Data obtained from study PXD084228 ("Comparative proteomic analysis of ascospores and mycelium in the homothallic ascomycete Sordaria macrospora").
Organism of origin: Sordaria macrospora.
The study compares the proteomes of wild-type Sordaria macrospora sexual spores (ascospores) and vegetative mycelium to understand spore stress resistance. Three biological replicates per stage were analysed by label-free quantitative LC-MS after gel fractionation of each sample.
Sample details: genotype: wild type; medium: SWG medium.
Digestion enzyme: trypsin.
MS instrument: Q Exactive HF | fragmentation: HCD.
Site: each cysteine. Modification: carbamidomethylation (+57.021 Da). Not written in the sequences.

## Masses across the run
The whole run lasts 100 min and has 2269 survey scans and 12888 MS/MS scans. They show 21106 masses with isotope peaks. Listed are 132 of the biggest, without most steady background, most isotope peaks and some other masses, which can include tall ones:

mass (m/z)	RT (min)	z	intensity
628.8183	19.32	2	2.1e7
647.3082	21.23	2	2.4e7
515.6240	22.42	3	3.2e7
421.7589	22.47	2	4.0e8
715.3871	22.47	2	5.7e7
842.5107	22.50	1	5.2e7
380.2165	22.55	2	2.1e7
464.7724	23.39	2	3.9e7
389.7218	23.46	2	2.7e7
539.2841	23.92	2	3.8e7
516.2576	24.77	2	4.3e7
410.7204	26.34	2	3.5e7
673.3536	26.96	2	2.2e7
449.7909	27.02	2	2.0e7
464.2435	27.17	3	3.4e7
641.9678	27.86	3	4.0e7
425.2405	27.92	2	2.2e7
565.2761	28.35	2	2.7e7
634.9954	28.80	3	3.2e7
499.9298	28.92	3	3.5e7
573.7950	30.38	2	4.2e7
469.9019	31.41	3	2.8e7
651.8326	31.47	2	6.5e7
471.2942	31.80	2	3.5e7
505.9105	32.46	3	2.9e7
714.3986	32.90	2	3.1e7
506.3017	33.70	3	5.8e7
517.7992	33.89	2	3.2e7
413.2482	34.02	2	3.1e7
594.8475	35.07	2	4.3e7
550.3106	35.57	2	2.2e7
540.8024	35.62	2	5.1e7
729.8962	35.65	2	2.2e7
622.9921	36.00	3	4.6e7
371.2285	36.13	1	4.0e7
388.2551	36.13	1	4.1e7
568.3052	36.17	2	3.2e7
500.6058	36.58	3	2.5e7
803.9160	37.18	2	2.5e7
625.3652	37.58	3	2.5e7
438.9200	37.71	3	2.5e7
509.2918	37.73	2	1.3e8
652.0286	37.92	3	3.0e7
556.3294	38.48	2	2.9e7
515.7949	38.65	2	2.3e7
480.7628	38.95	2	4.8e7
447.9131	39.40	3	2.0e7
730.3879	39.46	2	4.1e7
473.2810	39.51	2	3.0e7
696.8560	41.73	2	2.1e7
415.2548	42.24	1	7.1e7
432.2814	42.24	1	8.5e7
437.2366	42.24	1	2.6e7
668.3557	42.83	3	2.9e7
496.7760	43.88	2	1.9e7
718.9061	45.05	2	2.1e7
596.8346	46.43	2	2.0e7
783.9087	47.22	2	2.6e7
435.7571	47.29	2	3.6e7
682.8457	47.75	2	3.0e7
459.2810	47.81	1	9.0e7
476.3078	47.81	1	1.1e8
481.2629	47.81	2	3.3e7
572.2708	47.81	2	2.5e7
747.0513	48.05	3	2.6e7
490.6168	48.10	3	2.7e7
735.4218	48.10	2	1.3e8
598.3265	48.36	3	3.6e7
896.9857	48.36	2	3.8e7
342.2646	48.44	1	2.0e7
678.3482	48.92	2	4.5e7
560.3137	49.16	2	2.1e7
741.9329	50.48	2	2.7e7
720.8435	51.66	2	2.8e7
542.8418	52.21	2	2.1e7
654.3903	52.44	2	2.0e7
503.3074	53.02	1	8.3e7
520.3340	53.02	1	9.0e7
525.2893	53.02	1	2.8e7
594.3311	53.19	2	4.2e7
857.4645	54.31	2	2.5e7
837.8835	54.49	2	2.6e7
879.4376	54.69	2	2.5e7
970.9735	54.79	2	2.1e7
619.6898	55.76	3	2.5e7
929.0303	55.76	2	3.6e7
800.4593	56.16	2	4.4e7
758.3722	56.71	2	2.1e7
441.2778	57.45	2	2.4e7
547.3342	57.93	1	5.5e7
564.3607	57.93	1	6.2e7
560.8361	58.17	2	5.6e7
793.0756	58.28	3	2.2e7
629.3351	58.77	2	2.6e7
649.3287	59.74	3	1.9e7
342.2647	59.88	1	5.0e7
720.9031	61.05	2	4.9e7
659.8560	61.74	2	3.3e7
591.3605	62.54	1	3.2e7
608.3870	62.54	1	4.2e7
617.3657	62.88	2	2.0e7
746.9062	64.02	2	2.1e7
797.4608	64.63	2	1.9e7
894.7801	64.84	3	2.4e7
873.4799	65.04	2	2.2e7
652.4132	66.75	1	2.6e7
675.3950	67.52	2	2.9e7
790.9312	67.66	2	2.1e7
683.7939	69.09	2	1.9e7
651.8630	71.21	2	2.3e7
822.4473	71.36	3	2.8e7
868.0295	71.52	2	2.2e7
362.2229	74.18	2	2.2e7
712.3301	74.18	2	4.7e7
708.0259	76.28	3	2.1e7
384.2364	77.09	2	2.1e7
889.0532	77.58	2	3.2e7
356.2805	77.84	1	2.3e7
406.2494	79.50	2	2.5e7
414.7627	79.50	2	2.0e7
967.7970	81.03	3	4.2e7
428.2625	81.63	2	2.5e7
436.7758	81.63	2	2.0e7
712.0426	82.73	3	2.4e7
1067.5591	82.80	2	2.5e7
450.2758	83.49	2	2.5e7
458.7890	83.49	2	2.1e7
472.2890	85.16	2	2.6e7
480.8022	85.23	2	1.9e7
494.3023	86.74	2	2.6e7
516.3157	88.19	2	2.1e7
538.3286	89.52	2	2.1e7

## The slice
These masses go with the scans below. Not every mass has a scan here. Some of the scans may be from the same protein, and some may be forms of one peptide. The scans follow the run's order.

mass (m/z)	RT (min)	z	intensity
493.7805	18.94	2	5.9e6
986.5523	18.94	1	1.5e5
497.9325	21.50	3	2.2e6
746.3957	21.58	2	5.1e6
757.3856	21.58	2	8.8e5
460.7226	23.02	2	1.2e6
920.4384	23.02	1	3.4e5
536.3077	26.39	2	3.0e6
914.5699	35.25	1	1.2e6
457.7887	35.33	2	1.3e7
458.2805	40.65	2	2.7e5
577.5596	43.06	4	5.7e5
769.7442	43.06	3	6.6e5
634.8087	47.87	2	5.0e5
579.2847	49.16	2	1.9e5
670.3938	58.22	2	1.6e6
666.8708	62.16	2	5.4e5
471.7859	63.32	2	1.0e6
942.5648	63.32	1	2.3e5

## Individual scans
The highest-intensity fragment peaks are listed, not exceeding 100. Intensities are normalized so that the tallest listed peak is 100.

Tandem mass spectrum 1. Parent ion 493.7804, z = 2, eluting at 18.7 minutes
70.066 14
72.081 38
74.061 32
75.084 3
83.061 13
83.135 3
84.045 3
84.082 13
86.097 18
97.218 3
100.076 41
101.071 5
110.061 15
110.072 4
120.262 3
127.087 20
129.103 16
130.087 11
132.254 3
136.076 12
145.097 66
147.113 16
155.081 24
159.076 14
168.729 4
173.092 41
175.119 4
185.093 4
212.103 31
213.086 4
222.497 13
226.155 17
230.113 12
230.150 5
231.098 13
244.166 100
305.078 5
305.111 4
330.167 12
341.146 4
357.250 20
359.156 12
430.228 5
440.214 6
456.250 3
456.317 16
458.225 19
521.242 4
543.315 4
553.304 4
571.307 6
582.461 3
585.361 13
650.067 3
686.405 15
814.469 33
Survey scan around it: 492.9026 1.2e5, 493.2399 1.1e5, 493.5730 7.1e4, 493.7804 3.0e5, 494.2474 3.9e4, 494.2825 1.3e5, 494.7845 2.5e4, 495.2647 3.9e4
Best candidate: ATGATEVLPK
Chance of being right: 99%
Alternative assignments: none in contention
Protein: Large ribosomal subunit protein uL4 C-terminal domain-containing protein (SMACR_02606, A0A8S9A057)
Matched peaks: y1 (147.113), y2 (244.166), y3 (357.250), y4 (456.317), y5 (585.361), y6 (686.405), y8 (814.469), b2 (173.092), b3 (230.113), y1-H2O (129.103), y1-NH3 (130.087), y2-H2O (226.155), b2-H2O (155.081), b3-H2O (212.103), a2 (145.097), int(TG) (159.076), int(TE-H2O) (213.086), int(TE) (231.098), int(TEV) (330.167), int(GATE) (359.156), immonium P (70.066), immonium V (72.081), immonium T (74.061), immonium E-H2O (84.045), immonium K-NH3 (84.082), immonium L/I (86.097)

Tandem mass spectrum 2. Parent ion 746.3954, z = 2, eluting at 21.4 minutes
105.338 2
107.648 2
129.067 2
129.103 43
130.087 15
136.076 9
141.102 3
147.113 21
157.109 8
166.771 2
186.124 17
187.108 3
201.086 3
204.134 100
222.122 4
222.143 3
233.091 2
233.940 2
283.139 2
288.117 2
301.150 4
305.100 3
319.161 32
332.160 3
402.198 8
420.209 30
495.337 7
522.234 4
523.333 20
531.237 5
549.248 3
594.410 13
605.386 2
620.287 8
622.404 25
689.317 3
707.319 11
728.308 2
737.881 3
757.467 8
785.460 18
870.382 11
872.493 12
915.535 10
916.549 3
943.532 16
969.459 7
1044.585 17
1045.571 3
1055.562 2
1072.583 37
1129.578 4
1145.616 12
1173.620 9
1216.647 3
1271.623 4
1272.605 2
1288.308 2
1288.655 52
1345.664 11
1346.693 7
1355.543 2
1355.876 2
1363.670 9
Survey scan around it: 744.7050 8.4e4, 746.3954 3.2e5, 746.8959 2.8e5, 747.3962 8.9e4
Best candidate: RGPLVVYSAETDGK
Chance of being right: 99%
Alternative assignments: none in contention
Protein: Large ribosomal subunit protein uL4 C-terminal domain-containing protein (SMACR_02606, A0A8S9A057)
Matched peaks: y1 (147.113), y2 (204.134), y3 (319.161), y4 (420.209), y5 (549.248), y6 (620.287), y7 (707.319), y8 (870.382), y9 (969.459), b5 (523.333), b6 (622.404), b7 (785.460), b8 (872.493), b9 (943.532), b10 (1072.583), b11 (1173.620), b12 (1288.655), b13 (1345.664), y1-H2O (129.103), y1-NH3 (130.087), y2-H2O (186.124), y2-NH3 (187.108), y3-H2O (301.150), y4-H2O (402.198), y5-H2O (531.237), y7-H2O (689.317), b6-NH3 (605.386), b10-NH3 (1055.562), b12-NH3 (1271.623), a5 (495.337), a6 (594.410), a7 (757.467), a9 (915.535), a10 (1044.585), precursor-NH3²⁺ (737.881), int(AE) (201.086), int(SAE) (288.117), immonium Y (136.076)

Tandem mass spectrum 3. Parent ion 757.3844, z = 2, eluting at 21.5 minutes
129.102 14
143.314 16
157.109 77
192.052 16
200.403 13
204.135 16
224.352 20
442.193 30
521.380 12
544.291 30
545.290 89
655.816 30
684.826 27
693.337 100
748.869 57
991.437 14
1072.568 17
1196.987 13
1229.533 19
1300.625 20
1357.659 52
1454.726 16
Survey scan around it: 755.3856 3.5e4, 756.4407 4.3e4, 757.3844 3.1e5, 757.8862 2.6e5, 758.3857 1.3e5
Best candidate: RGPLVVYSAETDGK + a sodium ion in place of a proton (+21.982 Da) (site open)
Chance of being right: 40%
Alternative assignments: none in contention
Protein: Large ribosomal subunit protein uL4 C-terminal domain-containing protein (SMACR_02606, A0A8S9A057), if the peptide is right
Matched peaks: y2 (204.135), y4 (442.193), y9 (991.437), y12 (1300.625), y13 (1357.659), b10 (1072.568), b12²⁺ (655.816), y1-H2O (129.102), precursor-NH3²⁺ (748.869)

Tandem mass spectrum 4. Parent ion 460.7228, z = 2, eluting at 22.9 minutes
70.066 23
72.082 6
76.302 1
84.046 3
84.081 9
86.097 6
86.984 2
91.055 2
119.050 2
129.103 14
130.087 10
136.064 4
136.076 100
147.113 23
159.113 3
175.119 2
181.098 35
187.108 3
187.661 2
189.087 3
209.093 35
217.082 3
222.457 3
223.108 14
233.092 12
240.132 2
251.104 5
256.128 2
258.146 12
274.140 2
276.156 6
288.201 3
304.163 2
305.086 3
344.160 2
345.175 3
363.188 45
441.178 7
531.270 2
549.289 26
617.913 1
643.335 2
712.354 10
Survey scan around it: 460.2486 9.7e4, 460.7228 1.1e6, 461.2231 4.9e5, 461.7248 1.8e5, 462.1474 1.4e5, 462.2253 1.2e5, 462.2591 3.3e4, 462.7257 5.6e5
Best candidate: [-17.0265]-QPYSVSEK
Chance of being right: 99%
Alternative assignments: none in contention
Protein: Large ribosomal subunit protein uL4 C-terminal domain-containing protein (SMACR_02606, A0A8S9A057)
Matched peaks: y1 (147.113), y2 (276.156), y3 (363.188), y5 (549.289), y6 (712.354), b2 (209.093), y1-H2O (129.103), y1-NH3 (130.087), y2-H2O (258.146), y3-H2O (345.175), b4-H2O (441.178), a1 (84.046), a2 (181.098), a3 (344.160), int(SV-CO) (159.113), int(SV) (187.108), int(SE-CO) (189.087), int(SE) (217.082), int(YS-CO) (223.108), int(YS-H2O) (233.092), int(YS) (251.104), int(SVS-H2O) (256.128), int(SVS) (274.140), immonium P (70.066), immonium V (72.082), immonium K-NH3 (84.081), immonium Y (136.076)

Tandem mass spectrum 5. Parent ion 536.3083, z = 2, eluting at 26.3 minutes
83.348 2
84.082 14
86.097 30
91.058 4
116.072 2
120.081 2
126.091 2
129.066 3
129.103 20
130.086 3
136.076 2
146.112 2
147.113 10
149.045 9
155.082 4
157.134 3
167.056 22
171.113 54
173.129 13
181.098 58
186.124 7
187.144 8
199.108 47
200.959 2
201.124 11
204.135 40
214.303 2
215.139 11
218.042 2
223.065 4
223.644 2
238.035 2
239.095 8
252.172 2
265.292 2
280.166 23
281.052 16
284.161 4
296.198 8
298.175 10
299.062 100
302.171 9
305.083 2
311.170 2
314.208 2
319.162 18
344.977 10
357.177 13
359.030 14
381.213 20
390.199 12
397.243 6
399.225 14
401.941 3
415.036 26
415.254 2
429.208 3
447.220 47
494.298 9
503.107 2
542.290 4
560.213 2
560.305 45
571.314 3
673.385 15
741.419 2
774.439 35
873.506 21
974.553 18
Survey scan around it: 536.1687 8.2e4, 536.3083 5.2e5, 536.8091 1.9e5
Best candidate: PTVTIIGADGK
Chance of being right: 99%
Alternative assignments: none in contention
Protein: Large ribosomal subunit protein uL4 C-terminal domain-containing protein (SMACR_02606, A0A8S9A057)
Matched peaks: y1 (147.113), y2 (204.135), y3 (319.162), y4 (390.199), y5 (447.220), y6 (560.305), y7 (673.385), y8 (774.439), y9 (873.506), y10 (974.553), b2 (199.108), b3 (298.175), b4 (399.225), y1-H2O (129.103), y1-NH3 (130.086), y2-H2O (186.124), y5-H2O (429.208), y6-H2O (542.290), b2-H2O (181.098), b3-H2O (280.166), b4-H2O (381.213), b5-H2O (494.298), a2 (171.113), int(GA) (129.066), int(TV-CO) (173.129), int(TI-CO) (187.144), int(TV) (201.124), int(TI) (215.139), int(TVT-H2O) (284.161), int(VTI-H2O) (296.198), int(TVT) (302.171), int(VTI) (314.208), int(IGAD) (357.177), int(TVTI) (415.254), immonium K-NH3 (84.082), immonium L/I (86.097)

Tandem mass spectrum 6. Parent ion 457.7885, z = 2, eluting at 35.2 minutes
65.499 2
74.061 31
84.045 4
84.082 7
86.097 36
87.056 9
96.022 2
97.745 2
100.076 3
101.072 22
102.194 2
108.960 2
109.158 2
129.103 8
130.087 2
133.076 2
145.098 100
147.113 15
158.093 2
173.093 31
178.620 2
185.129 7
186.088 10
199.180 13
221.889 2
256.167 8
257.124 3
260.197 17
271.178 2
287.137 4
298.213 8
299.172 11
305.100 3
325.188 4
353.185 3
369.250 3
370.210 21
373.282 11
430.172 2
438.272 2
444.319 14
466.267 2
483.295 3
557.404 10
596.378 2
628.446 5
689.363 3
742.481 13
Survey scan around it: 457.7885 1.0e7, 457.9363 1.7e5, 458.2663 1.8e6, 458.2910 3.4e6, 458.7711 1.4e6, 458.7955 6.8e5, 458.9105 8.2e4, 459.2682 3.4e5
Best candidate: TANALALLK
Chance of being right: 99%
Alternative assignments: none in contention
Protein: Large ribosomal subunit protein uL4 C-terminal domain-containing protein (SMACR_02606, A0A8S9A057)
Matched peaks: y1 (147.113), y2 (260.197), y3 (373.282), y4 (444.319), y5 (557.404), y6 (628.446), y7 (742.481), b2 (173.093), b3 (287.137), y1-H2O (129.103), y1-NH3 (130.087), a1 (74.061), a2 (145.098), int(AN-CO) (158.093), int(AL) (185.129), int(AN) (186.088), int(ALA) (256.167), int(ANA) (257.124), int(LAL) (298.213), int(NAL) (299.172), int(ALAL) (369.250), int(ANAL) (370.210), immonium K-NH3 (84.082), immonium L/I (86.097), immonium N (87.056)

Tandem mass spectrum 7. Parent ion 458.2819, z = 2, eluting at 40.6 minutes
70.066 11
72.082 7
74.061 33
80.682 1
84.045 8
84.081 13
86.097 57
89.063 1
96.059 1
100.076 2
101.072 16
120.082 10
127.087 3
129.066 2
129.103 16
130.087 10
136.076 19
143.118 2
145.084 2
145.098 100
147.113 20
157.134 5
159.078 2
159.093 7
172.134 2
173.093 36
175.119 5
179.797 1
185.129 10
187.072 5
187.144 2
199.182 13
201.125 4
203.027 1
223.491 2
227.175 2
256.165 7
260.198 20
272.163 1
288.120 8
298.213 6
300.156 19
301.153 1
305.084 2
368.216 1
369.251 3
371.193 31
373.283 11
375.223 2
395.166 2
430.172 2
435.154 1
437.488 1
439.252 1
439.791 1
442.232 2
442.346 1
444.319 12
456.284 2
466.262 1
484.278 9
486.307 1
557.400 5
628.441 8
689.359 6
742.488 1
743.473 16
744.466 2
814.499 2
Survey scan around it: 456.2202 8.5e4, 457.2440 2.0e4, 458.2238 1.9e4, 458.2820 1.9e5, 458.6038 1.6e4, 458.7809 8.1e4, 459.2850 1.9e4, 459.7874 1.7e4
Relative to scan 6, this peptide measures about 0.99 Da heavier. The peaks in common include scan 6's b2, y1, y2, y3, y4, y5 and y6. Moved by the same mass: that scan's b3 to 288.120, y7 to 743.473.
Best candidate: TAN[+0.9840]ALALLK
Chance of being right: 99%
Alternative assignments: none in contention
Protein: Large ribosomal subunit protein uL4 C-terminal domain-containing protein (SMACR_02606, A0A8S9A057)
Matched peaks: y1 (147.113), y2 (260.198), y3 (373.283), y4 (444.319), y5 (557.400), y6 (628.441), y7 (743.473), y8 (814.499), b2 (173.093), b3 (288.120), y1-H2O (129.103), y1-NH3 (130.087), a1 (74.061), a2 (145.098), int(AL-CO) (157.134), int(AN[+0.9840]-CO) (159.078), int(AL) (185.129), int(AN[+0.9840]) (187.072), int(LL-CO) (199.182), int(LL) (227.175), int(ALA) (256.165), int(LAL) (298.213), int(N[+0.9840]AL) (300.156), int(ALAL) (369.251), int(AN[+0.9840]AL) (371.193), immonium K-NH3 (84.081), immonium L/I (86.097)

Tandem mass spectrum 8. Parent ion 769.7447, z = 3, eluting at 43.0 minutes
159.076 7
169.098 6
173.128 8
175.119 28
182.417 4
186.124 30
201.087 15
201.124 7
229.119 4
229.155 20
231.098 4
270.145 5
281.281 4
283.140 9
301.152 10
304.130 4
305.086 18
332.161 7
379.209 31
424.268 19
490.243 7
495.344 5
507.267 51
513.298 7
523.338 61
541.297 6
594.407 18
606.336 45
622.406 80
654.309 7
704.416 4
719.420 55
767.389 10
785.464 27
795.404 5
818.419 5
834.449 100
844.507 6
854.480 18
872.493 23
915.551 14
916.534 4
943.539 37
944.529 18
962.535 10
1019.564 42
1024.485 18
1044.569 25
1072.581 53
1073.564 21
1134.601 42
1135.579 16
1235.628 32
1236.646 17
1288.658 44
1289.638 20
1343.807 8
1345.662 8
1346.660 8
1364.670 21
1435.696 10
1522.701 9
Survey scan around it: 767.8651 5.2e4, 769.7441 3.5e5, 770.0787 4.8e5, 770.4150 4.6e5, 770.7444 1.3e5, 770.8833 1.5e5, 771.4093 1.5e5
Compared with scan 2, this peptide measures about 815.44 Da heavier. Shared peaks include that scan's b5, b6, b7, b8, b9, b10, b12 and b13. Moved by the same mass: that scan's y1 to 962.535 (y8 here), y2 to 1019.564 (y9 here), y3 to 1134.601 (y10 here), y4 to 1235.628 (y11 here), y5 to 1364.670 (y12 here).
Best candidate: RGPLVVYSAETDGKDLVQGFR
Chance of being right: 99%
Alternative assignments: none in contention
Protein: Large ribosomal subunit protein uL4 C-terminal domain-containing protein (SMACR_02606, A0A8S9A057)
Matched peaks: y1 (175.119), y3 (379.209), y4 (507.267), y5 (606.336), y6 (719.420), y7 (834.449), y8 (962.535), y9 (1019.564), y10 (1134.601), y11 (1235.628), y12 (1364.670), y13 (1435.696), b4 (424.268), b5 (523.338), b6 (622.406), b7 (785.464), b8 (872.493), b9 (943.539), b10 (1072.581), b12 (1288.658), b13 (1345.662), y4-NH3 (490.243), y8-H2O (944.529), y12-H2O (1346.660), b8-H2O (854.480), a5 (495.344), a6 (594.407), a8 (844.507), int(SA) (159.076), int(GK) (186.124), int(AE) (201.087), int(DL-CO) (201.124), int(DL) (229.119), int(ET) (231.098), int(DGK) (301.152)

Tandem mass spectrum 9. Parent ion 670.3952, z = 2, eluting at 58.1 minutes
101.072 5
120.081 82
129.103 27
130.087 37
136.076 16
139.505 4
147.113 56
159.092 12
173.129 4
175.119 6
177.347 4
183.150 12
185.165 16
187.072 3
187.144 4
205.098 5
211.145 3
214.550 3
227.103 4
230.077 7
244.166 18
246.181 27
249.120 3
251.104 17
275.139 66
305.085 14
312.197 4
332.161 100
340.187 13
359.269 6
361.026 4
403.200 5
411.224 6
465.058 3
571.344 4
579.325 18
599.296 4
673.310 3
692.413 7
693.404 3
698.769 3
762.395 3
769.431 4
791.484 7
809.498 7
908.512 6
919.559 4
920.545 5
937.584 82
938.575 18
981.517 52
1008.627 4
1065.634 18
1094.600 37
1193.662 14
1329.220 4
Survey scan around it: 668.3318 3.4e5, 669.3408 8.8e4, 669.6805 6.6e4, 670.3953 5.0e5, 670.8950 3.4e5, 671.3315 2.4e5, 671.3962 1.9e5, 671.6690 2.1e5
Best candidate: [+27.9949]-VFGAPIRPDIVK
Chance of being right: 85%
Alternative assignments: none in contention
Protein: Large ribosomal subunit protein uL4 C-terminal domain-containing protein (SMACR_02606, A0A8S9A057)
Matched peaks: y1 (147.113), y2 (246.181), y3 (359.269), y5 (571.344), y8 (937.584), y9 (1008.627), y10 (1065.634), b2 (275.139), b3 (332.161), b4 (403.200), b7 (769.431), b9 (981.517), b10 (1094.600), b11 (1193.662), y1-H2O (129.103), y1-NH3 (130.087), y8-NH3 (920.545), int(PI-CO) (183.150), int(FG) (205.098), int(PI) (211.145), int(PIRPD) (579.325), int(PIRPDI) (692.413), immonium F (120.081)

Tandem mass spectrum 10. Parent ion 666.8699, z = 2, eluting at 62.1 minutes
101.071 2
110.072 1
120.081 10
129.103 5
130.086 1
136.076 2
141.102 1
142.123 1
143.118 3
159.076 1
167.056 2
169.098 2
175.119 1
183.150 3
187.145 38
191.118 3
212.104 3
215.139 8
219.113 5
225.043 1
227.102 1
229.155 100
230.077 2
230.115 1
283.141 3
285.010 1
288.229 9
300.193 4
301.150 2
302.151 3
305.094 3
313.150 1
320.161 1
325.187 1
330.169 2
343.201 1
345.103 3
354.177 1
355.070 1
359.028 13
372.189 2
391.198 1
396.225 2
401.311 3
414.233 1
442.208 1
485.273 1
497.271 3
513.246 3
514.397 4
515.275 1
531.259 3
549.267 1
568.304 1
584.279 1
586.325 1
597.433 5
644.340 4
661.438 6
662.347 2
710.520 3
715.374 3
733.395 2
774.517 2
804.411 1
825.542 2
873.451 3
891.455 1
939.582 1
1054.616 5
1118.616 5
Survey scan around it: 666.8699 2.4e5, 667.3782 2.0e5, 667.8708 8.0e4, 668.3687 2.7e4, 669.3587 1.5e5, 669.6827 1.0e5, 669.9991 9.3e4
Best candidate: FATASALAASAAAPL
Chance of being right: 90%
Alternative assignments: none in contention
Protein: Large ribosomal subunit protein uL4 C-terminal domain-containing protein (SMACR_02606, A0A8S9A057)
Matched peaks: y2 (229.155), y3 (300.193), b2 (219.113), b3 (320.161), b4 (391.198), b6 (549.267), b7 (662.347), b8 (733.395), b10 (891.455), b3-H2O (302.151), b6-H2O (531.259), b7-H2O (644.340), b8-H2O (715.374), b10-H2O (873.451), a2 (191.118), int(AP-CO) (141.102), int(AS) (159.076), int(AP) (169.098), int(ASA-H2O) (212.104), int(ASA) (230.115), int(AASA) (301.150), int(ASAL) (343.201), immonium F (120.081)

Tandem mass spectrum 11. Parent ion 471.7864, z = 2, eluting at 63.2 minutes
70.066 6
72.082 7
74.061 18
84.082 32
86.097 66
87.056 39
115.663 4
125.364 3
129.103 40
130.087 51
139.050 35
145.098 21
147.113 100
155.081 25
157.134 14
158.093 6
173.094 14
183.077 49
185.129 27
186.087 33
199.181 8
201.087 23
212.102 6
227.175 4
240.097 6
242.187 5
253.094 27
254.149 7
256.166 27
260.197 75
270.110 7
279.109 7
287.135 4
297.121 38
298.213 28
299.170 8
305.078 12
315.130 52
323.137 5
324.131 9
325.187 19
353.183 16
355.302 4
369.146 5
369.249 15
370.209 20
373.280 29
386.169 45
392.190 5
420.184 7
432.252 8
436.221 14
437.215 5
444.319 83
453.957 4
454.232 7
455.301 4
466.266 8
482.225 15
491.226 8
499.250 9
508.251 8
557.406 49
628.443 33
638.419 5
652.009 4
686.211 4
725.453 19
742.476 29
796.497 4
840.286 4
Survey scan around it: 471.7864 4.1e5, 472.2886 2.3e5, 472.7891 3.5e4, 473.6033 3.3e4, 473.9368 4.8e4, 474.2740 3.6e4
Relative to scan 6, this peptide measures about 28.00 Da heavier. Recurring here: scan 6's y1, y2, y3, y4, y5, y6 and y7. Shifted by that mass: that scan's b2 to 201.087, b3 to 315.130.
Best candidate: [+27.9949]-TANALALLK
Chance of being right: 90%
Alternative assignments: none in contention
Protein: Large ribosomal subunit protein uL4 C-terminal domain-containing protein (SMACR_02606, A0A8S9A057)
Matched peaks: y1 (147.113), y2 (260.197), y3 (373.280), y4 (444.319), y5 (557.406), y6 (628.443), y7 (742.476), b2 (201.087), b3 (315.130), b4 (386.169), b5 (499.250), y1-H2O (129.103), y1-NH3 (130.087), y2-H2O (242.187), y7-NH3 (725.453), y8-NH3 (796.497), b2-H2O (183.077), b3-H2O (297.121), b4-NH3 (369.146), b5-NH3 (482.225), a2 (173.094), a3 (287.135), int(AL-CO) (157.134), int(AN-CO) (158.093), int(AL) (185.129), int(AN) (186.087), int(LL-CO) (199.181), int(LL) (227.175), int(ALA) (256.166), int(LAL) (298.213), int(NAL) (299.170), int(ALAL) (369.249), int(ANAL) (370.209), immonium T (74.061), immonium K-NH3 (84.082), immonium L/I (86.097), immonium N (87.056)

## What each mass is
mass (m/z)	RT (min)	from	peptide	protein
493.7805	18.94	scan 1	ATGATEVLPK	Large ribosomal subunit protein uL4 C-terminal domain-containing protein (A0A8S9A057)
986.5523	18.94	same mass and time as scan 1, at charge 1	ATGATEVLPK	Large ribosomal subunit protein uL4 C-terminal domain-containing protein (A0A8S9A057)
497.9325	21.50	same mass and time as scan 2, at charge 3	RGPLVVYSAETDGK	Large ribosomal subunit protein uL4 C-terminal domain-containing protein (A0A8S9A057)
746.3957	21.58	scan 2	RGPLVVYSAETDGK	Large ribosomal subunit protein uL4 C-terminal domain-containing protein (A0A8S9A057)
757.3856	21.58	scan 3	RGPLVVYSAETDGK, carrying a sodium ion in place of a proton (+21.982 Da) at an undetermined site (only a guess)	Large ribosomal subunit protein uL4 C-terminal domain-containing protein (A0A8S9A057), if the peptide is right
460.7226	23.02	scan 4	[-17.0265]-QPYSVSEK	Large ribosomal subunit protein uL4 C-terminal domain-containing protein (A0A8S9A057)
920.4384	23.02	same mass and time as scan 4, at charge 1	[-17.0265]-QPYSVSEK	Large ribosomal subunit protein uL4 C-terminal domain-containing protein (A0A8S9A057)
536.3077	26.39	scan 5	PTVTIIGADGK	Large ribosomal subunit protein uL4 C-terminal domain-containing protein (A0A8S9A057)
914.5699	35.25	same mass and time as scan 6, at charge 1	TANALALLK	Large ribosomal subunit protein uL4 C-terminal domain-containing protein (A0A8S9A057)
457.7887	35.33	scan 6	TANALALLK	Large ribosomal subunit protein uL4 C-terminal domain-containing protein (A0A8S9A057)
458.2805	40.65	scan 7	TAN[+0.9840]ALALLK	Large ribosomal subunit protein uL4 C-terminal domain-containing protein (A0A8S9A057)
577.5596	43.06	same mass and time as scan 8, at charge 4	RGPLVVYSAETDGKDLVQGFR	Large ribosomal subunit protein uL4 C-terminal domain-containing protein (A0A8S9A057)
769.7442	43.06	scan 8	RGPLVVYSAETDGKDLVQGFR	Large ribosomal subunit protein uL4 C-terminal domain-containing protein (A0A8S9A057)
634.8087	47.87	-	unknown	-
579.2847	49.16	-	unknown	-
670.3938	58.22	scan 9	[+27.9949]-VFGAPIRPDIVK	Large ribosomal subunit protein uL4 C-terminal domain-containing protein (A0A8S9A057)
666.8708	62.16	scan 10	FATASALAASAAAPL	Large ribosomal subunit protein uL4 C-terminal domain-containing protein (A0A8S9A057)
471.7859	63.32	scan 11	[+27.9949]-TANALALLK	Large ribosomal subunit protein uL4 C-terminal domain-containing protein (A0A8S9A057)
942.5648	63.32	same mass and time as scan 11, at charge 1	[+27.9949]-TANALALLK	Large ribosomal subunit protein uL4 C-terminal domain-containing protein (A0A8S9A057)

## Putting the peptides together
- Scans 1, 2, 4, 5, 6, 7, 8, 9, 10 and 11: 8 peptides of Large ribosomal subunit protein uL4 C-terminal domain-containing protein (SMACR_02606, A0A8S9A057). These scans cover residues 5-37, 49-56, 121-135, 164-172 and 205-225 of its 361 residues. Scan 3 may belong here too.